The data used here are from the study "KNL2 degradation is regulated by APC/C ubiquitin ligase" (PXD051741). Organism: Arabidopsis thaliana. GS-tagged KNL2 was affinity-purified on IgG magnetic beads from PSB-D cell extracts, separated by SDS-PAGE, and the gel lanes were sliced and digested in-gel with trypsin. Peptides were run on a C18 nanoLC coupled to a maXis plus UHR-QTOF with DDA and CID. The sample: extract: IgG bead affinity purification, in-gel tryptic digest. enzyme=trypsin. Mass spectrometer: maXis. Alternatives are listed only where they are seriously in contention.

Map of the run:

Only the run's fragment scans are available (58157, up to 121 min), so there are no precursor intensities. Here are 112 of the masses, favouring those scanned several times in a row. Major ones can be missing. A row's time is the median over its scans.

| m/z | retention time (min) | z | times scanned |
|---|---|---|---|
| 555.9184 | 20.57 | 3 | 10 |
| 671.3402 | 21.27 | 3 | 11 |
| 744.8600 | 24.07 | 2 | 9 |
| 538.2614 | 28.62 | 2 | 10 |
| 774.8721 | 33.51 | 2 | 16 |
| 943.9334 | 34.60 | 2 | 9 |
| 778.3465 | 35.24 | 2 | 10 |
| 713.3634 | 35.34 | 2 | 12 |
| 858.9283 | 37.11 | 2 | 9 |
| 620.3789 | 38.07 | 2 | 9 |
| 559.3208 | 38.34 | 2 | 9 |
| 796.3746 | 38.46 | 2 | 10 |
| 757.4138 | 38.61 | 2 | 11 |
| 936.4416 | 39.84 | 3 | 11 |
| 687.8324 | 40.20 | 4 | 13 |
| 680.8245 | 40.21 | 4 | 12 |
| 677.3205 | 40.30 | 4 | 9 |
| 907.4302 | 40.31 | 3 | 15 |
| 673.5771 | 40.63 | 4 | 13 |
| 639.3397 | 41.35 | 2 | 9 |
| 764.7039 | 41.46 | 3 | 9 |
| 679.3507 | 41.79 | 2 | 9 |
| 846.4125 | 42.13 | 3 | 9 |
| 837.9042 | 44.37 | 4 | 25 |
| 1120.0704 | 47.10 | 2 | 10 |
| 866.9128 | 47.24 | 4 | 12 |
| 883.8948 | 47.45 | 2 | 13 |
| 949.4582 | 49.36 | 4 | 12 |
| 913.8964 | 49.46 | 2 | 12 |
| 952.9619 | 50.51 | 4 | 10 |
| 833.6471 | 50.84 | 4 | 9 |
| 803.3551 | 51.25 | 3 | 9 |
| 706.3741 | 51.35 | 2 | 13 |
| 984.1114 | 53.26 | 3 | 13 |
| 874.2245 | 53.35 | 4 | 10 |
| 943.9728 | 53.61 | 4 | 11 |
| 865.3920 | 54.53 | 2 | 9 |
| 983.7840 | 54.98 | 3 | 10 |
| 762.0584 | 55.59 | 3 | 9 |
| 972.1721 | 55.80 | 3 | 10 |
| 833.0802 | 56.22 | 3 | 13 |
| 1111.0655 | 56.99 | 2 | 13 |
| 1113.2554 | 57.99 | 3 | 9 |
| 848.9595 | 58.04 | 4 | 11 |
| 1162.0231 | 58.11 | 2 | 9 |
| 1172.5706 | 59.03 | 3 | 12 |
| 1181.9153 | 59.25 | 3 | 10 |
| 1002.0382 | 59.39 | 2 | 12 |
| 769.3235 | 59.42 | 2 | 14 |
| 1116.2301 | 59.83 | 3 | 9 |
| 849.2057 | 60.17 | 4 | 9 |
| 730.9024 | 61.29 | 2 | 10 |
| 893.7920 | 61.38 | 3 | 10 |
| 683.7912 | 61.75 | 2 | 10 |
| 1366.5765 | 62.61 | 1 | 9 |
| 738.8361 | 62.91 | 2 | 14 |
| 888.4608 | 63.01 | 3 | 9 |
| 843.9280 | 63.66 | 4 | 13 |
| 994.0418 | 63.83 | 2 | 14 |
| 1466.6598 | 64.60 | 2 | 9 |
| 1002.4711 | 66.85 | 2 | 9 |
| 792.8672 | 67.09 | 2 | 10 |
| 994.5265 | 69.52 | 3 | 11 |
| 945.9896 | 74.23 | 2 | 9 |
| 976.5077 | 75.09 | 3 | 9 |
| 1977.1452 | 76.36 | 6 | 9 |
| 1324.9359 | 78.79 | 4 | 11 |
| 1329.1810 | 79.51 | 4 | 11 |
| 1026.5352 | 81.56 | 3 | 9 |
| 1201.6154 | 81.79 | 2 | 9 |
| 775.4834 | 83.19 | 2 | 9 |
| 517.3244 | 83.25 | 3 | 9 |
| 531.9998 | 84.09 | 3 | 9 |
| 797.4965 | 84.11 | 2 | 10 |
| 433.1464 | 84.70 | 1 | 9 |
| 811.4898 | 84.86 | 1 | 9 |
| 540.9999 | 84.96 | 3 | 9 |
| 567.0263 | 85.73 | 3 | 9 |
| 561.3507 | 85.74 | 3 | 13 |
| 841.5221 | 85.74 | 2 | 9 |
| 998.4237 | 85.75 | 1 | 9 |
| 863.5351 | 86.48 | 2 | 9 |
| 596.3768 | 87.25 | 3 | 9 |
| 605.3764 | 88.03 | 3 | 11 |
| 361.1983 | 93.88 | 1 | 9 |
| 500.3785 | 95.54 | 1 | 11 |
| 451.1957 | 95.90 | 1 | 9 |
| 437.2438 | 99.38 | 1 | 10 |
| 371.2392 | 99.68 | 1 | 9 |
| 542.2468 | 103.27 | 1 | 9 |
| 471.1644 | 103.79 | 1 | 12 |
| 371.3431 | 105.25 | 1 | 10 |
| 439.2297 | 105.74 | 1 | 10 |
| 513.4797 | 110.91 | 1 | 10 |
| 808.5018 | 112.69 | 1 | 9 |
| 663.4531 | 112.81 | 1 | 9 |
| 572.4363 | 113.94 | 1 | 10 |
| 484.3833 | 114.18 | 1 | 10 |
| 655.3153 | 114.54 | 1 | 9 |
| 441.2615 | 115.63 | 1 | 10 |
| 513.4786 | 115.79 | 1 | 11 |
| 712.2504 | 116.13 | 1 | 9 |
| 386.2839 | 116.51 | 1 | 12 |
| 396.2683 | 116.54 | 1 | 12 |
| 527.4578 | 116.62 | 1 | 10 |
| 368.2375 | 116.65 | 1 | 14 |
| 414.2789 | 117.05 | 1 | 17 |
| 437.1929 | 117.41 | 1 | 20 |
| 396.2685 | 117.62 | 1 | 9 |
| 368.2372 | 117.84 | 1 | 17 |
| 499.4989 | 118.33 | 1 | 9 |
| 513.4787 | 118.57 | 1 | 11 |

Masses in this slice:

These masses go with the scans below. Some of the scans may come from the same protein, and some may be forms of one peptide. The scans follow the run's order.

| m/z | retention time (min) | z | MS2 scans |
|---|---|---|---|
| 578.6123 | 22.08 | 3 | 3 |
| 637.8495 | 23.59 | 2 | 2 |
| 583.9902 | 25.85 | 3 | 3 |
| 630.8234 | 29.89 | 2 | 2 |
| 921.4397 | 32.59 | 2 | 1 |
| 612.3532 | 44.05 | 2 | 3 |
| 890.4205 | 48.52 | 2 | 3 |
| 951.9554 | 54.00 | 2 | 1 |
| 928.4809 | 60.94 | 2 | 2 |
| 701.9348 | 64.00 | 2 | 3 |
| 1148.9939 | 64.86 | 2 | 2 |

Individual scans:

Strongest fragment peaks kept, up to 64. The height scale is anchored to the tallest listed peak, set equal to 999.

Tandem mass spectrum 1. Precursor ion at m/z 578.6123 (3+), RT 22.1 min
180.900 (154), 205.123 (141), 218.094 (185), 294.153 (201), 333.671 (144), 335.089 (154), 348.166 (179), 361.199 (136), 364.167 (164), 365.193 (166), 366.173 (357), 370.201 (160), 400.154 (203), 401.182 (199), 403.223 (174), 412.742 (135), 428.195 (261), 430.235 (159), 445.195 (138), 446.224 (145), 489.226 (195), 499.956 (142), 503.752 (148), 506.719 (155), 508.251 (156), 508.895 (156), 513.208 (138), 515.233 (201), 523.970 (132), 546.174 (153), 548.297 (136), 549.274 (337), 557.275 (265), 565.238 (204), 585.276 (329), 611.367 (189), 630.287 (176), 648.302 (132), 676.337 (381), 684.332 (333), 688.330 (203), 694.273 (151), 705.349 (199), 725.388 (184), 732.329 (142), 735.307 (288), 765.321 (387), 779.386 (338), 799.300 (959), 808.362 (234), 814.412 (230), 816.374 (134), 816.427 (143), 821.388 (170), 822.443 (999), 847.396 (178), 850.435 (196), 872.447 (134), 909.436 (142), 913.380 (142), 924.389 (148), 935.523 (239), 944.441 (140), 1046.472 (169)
Assignments:
- 725.39: y7
- 822.44: y8 +P
- 935.52: y9 +L
- 366.17: b3 +HVE
- 513.21: b4 +M[+15.9949]
- 799.30: b7 +GND
- 400.15: b7++
- 348.17: b3-H2O
- 557.28: precursor-CH4SO+++
- 365.19: int HGGI
Candidates: {"HVEM[+15.9949]GNDLPDHGGIVK": 0.90}

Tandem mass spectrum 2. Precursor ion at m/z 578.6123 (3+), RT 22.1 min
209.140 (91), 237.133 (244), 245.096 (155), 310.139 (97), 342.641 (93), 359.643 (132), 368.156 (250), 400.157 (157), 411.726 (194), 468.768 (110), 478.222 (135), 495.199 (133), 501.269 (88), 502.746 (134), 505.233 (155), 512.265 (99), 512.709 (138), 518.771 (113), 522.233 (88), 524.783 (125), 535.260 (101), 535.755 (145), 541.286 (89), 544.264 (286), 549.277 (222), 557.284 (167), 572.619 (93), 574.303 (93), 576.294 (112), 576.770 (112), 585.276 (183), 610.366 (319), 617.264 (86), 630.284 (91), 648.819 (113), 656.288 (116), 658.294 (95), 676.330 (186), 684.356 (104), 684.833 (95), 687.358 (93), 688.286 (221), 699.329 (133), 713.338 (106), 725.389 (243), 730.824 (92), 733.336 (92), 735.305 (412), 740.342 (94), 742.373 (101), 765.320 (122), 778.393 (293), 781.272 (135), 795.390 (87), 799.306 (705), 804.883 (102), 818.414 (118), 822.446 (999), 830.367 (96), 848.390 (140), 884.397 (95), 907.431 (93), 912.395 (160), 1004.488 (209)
The same precursor as scan 1 and at about the same time. Recurring here: scan 1's b7, b7++, y7 and y8.
Assignments:
- 610.37: y6
- 725.39: y7 +D
- 822.45: y8 +P
- 411.73: y8++
- 684.83: y13++
- 237.13: b2 +HV
- 342.64: b6++
- 799.31: b7 +D
- 400.16: b7++
- 912.40: b8 +L
- 505.23: b9++ +P
- 688.29: b13++
- 676.33: y13-NH3++
- 740.34: y14-H2O++
- 495.20: b4-H2O
- 735.31: b7-CH4SO
- 848.39: b8-CH4SO
- 209.14: a2
- 884.40: a8
- 557.28: precursor-CH4SO+++
- 572.62: precursor-H2O+++
Candidates: {"HVEM[+15.9949]GNDLPDHGGIVK": 0.99}

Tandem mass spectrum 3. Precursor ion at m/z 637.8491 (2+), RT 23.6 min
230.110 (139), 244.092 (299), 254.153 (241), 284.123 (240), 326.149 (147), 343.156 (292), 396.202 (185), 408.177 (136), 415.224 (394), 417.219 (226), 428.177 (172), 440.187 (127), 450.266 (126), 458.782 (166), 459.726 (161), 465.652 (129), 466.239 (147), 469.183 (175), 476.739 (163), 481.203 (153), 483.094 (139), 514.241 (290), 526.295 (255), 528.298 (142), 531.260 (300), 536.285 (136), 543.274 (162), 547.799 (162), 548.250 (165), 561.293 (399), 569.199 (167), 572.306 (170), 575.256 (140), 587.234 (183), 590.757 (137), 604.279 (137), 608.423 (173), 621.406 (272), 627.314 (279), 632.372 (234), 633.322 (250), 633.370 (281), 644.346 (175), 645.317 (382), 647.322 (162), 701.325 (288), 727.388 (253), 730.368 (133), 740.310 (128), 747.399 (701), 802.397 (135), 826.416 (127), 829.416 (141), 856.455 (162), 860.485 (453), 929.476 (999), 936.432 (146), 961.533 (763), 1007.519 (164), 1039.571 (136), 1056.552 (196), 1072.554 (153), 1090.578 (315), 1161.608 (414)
Assignments:
- 632.37: y5
- 747.40: y6 +D
- 860.49: y7 +L
- 961.53: y8 +T
- 1090.58: y9 +E
- 1161.61: y10 +A
- 415.22: b4
- 528.30: b5 +L
- 730.37: y6-NH3
- 1072.55: y9-H2O
- 572.31: y10-H2O++
Candidates: {"IAETLDTEVKR": 0.99}

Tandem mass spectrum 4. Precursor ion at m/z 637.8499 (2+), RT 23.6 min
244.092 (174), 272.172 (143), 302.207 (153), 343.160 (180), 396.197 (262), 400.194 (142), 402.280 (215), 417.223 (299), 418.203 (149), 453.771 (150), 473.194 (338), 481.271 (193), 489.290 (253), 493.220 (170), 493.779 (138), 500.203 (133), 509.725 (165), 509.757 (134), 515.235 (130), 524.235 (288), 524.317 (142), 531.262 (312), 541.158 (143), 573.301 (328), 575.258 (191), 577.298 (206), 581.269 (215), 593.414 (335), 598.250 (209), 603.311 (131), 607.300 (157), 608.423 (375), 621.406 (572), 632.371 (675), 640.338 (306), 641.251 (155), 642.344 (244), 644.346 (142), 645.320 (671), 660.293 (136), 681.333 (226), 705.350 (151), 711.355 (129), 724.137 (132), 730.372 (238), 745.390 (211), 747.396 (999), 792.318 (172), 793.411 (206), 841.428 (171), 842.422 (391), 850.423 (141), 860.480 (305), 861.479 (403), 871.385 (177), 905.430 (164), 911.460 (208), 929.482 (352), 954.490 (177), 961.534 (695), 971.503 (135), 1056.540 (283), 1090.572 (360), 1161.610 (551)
The same precursor as scan 3 and at about the same time. Shared peaks include that scan's y5, y6, y7, y8, y9 and y10.
Assignments:
- 402.28: y3 +VKR
- 632.37: y5 +TE
- 747.40: y6 +D
- 860.48: y7 +L
- 961.53: y8 +T
- 481.27: y8++
- 1090.57: y9 +E
- 1161.61: y10 +A
- 730.37: y6-NH3
- 954.49: b9-H2O
Candidates: {"IAETLDTEVKR": 0.99}

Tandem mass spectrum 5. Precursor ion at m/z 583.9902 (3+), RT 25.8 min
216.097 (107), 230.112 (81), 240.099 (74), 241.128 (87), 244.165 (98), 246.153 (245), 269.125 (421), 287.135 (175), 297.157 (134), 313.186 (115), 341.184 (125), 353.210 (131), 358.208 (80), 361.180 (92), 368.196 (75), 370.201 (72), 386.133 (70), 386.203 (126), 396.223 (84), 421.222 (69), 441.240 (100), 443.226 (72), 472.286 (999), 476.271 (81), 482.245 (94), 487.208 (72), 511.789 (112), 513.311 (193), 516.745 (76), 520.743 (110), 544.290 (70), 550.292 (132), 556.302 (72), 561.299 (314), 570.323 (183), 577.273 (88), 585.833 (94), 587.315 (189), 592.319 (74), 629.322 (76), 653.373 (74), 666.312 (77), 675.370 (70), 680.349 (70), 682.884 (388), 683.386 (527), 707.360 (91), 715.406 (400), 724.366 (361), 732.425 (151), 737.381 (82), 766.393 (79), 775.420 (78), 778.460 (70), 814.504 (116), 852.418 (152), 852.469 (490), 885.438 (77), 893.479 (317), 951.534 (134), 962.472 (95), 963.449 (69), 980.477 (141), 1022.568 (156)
Assignments:
- 472.29: y4
- 587.32: y5 +D
- 715.41: y6 +K
- 358.21: y6++
- 852.47: y7 +H
- 951.53: y8 +V
- 476.27: y8++
- 1022.57: y9 +A
- 511.79: y9++
- 682.88: y13++
- 732.43: y14++ +V
- 216.10: b3 +GAS
- 287.14: b4 +A
- 386.20: b5 +V
- 443.23: b6 +G
- 556.30: b7 +L
- 269.13: b4-H2O
- 368.20: b5-H2O
- 230.11: int ASA
- 341.18: int KDP
- 683.39: y13++ 13C
Candidates: {"GASAVGLTAAVHKDPVTR": 0.99}
Probable co-eluting peptide: AIQQYTVDAR, 2+, precursor 582.80. Ions: y2 246.15, b3 313.19, y3 361.18, y5 561.30, y7 852.42, y8 980.48

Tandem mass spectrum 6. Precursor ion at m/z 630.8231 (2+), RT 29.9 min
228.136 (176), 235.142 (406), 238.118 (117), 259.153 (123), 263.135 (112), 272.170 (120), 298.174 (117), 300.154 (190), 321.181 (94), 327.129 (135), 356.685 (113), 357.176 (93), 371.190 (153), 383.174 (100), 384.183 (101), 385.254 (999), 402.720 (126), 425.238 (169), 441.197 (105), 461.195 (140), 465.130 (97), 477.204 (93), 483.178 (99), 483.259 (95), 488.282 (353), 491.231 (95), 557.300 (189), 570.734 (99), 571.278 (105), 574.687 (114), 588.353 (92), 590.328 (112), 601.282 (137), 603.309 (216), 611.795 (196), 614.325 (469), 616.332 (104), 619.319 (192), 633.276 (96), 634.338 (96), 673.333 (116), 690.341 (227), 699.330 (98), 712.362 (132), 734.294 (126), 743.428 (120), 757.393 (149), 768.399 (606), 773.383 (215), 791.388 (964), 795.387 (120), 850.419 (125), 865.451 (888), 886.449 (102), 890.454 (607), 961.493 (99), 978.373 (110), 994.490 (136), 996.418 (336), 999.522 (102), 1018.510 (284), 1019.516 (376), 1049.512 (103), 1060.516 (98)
Assignments:
- 488.28: y4
- 603.31: y5 +D
- 690.34: y6 +S
- 791.39: y7 +T
- 890.45: y8 +V
- 961.49: y9 +A
- 1018.51: y10 +G
- 300.15: b3 +LEG
- 371.19: b4 +A
- 886.45: b9
- 228.14: int GAV
- 357.18: int EGAV
Candidates: {"LEGAVTSDIEAR": 0.99}

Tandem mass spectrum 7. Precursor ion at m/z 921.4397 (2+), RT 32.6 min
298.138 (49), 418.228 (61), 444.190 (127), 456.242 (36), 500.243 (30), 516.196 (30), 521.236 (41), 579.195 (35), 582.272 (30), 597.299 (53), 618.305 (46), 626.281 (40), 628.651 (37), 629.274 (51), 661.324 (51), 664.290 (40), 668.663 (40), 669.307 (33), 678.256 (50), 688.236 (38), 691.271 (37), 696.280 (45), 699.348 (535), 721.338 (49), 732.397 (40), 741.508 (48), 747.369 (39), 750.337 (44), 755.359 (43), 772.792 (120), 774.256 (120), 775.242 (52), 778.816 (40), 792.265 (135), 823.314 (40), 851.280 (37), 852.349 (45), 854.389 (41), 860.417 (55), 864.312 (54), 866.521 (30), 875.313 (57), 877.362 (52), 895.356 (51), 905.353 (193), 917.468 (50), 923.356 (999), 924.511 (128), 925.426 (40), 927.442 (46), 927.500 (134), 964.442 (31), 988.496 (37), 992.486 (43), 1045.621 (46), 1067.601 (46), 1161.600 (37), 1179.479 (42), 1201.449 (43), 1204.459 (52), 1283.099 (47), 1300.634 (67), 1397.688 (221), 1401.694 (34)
Assignments:
- 418.23: y4
- 618.31: y6 +AE
- 988.50: y10
- 1300.63: y13 +PSQ
- 1397.69: y14 +P
- 699.35: y14++
- 854.39: b8
- 925.43: b9 +A
- 755.36: y15-NH3++
- 298.14: b3-H2O
- 964.44: b10-H2O
Candidates: {"VSEEPPSQAGEIAEGDVK": 0.90}

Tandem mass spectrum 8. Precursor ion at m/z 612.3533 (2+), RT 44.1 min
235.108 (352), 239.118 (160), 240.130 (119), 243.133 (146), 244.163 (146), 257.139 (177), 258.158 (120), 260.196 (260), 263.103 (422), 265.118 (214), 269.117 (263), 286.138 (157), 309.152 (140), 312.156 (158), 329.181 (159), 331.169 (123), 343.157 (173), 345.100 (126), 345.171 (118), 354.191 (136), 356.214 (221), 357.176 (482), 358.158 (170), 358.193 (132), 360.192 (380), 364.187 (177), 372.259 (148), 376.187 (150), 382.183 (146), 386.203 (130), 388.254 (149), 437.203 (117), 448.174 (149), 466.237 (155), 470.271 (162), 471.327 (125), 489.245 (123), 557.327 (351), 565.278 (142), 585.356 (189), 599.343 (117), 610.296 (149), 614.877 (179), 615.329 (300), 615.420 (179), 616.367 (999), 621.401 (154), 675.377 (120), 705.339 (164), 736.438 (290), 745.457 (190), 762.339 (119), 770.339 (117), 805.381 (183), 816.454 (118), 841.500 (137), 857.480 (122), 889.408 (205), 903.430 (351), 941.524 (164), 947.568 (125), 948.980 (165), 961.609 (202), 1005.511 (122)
Assignments:
- 244.16: y2 +PK
- 372.26: y3 +K
- 471.33: y4 +V
- 961.61: y8
- 263.10: b2 +DF
- 376.19: b3 +L
- 235.11: a2
Candidates: {"DFLLTYVKPK": 0.90}

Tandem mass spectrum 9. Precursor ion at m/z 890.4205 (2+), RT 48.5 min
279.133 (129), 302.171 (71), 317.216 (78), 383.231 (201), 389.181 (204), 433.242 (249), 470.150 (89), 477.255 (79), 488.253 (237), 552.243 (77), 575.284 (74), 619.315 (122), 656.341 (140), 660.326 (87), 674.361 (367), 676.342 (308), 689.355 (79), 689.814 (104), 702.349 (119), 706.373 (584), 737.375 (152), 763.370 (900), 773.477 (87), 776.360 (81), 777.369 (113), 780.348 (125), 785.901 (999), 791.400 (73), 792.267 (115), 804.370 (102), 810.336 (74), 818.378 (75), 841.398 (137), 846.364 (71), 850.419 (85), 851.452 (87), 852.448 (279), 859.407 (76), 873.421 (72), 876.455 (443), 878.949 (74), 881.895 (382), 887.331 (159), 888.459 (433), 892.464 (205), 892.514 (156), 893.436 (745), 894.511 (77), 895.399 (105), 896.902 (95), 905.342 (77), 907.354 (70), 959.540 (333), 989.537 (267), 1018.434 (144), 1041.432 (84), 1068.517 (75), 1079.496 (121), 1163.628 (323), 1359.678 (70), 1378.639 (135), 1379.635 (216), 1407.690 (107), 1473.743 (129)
Assignments:
- 317.22: y3 +AVK
- 773.48: y7
- 959.54: y9 +GE
- 1163.63: y11 +GF
- 1407.69: y13 +DE
- 470.15: b4-H2O
- 881.90: precursor-NH3++
Candidates: {"ENEDEGFGETEILAVK": 0.90}

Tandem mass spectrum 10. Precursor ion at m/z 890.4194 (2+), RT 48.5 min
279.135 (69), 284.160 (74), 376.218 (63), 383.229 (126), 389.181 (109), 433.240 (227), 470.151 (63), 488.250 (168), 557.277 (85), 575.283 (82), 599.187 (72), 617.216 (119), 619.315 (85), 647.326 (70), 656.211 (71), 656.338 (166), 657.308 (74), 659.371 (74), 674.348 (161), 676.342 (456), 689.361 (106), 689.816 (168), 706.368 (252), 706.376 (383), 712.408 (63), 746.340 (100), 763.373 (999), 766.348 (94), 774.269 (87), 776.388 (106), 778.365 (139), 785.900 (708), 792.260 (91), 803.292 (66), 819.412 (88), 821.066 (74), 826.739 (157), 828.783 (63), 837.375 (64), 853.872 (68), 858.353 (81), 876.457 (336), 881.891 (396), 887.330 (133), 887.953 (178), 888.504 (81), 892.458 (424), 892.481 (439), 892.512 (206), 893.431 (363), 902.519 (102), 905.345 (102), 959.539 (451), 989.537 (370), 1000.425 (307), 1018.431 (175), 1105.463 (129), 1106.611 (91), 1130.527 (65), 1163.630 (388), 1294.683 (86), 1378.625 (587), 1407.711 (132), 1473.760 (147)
Same precursor as scan 9 and at about the same time. Recurring here: scan 9's y9, y11 and y13.
Assignments:
- 902.52: y8
- 959.54: y9 +G
- 1106.61: y10 +F
- 1163.63: y11 +G
- 1407.71: y13 +DE
- 470.15: b4-H2O
- 656.21: b6-H2O
- 803.29: b7-H2O
Candidates: {"ENEDEGFGETEILAVK": 0.90}

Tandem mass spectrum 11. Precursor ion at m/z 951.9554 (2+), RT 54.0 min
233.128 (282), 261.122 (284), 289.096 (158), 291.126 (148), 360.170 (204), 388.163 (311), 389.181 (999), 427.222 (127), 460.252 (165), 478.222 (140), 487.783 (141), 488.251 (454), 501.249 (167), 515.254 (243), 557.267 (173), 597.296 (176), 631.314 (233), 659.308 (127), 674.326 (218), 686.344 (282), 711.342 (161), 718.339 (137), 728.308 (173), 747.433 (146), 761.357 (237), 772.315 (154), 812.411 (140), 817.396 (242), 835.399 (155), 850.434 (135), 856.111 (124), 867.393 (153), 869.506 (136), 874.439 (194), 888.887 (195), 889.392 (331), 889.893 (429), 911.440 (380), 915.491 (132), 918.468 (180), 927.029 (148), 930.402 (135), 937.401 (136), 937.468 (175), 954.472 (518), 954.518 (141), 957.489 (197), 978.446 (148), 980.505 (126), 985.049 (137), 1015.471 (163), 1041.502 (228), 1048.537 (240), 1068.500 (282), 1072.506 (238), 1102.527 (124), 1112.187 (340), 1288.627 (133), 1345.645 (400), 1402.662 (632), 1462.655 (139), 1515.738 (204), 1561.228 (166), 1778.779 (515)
Assignments:
- 1345.65: y11
- 1402.66: y12 +G
- 1515.74: y13 +L
- 289.10: b3 +C[+57.0215]GA
- 388.16: b4 +V
- 501.25: b5 +L
- 360.17: a4
Candidates: {"C[+57.0215]GAVLGPFFQNSYSEVK": 0.90}

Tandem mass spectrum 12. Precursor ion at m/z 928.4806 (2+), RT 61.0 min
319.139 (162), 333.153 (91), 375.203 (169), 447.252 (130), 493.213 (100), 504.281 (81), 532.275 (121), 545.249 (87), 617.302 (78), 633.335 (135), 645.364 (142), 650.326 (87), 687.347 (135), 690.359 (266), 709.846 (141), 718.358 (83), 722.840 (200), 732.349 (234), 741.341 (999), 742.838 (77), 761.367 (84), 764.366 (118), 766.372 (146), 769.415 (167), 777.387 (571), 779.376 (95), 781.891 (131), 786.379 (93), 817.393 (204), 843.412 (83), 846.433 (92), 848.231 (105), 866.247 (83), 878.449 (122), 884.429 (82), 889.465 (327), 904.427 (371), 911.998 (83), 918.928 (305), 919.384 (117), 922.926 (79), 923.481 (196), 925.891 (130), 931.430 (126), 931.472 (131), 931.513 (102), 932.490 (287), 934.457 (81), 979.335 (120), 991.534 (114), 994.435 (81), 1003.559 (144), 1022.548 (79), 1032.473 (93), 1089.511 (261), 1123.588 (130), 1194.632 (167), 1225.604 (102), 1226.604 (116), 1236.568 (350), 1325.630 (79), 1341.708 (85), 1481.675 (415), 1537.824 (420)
Assignments:
- 923.48: y8
- 1022.55: y9 +V
- 1123.59: y10 +T
- 1194.63: y11 +A
- 1341.71: y12 +F
- 1537.82: y14 +PV
- 769.42: y14++
- 319.14: b3 +NGF
- 817.39: b8-NH3
Candidates: {"NGFPVFATVVEANYVTK": 0.90}

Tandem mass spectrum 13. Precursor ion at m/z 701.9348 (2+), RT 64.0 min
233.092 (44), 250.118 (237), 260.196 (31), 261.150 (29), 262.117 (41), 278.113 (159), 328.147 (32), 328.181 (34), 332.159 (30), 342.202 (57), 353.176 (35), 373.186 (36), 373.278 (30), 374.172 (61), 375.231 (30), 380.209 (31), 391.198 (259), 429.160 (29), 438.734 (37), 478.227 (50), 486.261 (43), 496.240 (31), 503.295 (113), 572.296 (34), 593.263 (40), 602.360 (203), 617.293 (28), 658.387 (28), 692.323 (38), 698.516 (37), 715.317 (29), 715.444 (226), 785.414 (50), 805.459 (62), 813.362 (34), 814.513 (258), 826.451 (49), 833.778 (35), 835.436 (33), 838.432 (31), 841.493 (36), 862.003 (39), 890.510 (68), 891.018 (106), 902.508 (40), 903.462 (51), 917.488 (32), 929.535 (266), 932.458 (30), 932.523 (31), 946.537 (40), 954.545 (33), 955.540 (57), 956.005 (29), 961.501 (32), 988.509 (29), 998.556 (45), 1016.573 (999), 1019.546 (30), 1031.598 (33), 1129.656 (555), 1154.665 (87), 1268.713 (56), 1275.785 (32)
Assignments: no ion series assigned
Candidates: not identified

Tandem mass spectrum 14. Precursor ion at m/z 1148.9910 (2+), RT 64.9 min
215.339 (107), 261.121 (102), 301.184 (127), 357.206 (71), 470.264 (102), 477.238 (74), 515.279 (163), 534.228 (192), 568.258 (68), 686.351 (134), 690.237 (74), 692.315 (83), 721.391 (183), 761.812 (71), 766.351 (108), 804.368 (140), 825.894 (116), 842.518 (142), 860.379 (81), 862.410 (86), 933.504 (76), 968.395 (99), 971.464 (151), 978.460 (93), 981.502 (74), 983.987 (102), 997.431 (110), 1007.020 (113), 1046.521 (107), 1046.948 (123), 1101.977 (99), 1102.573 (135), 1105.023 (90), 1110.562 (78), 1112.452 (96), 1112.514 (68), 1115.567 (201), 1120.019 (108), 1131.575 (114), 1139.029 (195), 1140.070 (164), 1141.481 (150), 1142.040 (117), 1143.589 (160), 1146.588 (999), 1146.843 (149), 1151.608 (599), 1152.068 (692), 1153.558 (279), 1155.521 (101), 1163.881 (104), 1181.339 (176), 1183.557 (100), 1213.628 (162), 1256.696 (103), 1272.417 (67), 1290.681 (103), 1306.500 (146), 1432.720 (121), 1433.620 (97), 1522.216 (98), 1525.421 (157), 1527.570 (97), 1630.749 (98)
Assignments: no ion series assigned
Candidates: not identified

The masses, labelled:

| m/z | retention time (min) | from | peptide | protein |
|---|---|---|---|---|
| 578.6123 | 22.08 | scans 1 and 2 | HVEM[+15.9949]GNDLPDHGGIVK | J domain-containing protein (A0A5S9XZ91) |
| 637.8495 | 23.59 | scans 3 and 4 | IAETLDTEVKR | J domain-containing protein (A0A5S9XZ91) |
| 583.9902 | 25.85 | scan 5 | GASAVGLTAAVHKDPVTR | MCM2 |
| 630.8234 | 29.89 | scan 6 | LEGAVTSDIEAR | UBP2 |
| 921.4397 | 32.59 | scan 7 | VSEEPPSQAGEIAEGDVK | UBP2 |
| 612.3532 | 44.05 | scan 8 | DFLLTYVKPK | MCM2 |
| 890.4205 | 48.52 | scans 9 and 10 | ENEDEGFGETEILAVK | UBP2 |
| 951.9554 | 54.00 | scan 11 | C[+57.0215]GAVLGPFFQNSYSEVK | MCM2 |
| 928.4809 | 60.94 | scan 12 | NGFPVFATVVEANYVTK | MCM2 |
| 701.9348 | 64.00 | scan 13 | unknown | - |
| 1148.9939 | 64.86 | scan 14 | unknown | - |

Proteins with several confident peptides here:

- Scans 1, 2, 3 and 4: 2 peptides of J domain-containing protein (C24_LOCUS20393, A0A5S9XZ91). These scans cover residues 513-528 and 1335-1345 of its 1433 residues.
- Scans 5, 8, 11 and 12: 4 peptides of DNA replication licensing factor MCM2 (MCM2, Q9LPD9). These scans cover residues 224-233, 358-374, 456-472 and 576-593 of its 936 residues.
- Scans 6, 7, 9 and 10: 3 peptides of Ubiquitin carboxyl-terminal hydrolase 2 (UBP2, Q8W4N3). These scans cover residues 25-42, 214-225 and 767-782 of its 961 residues.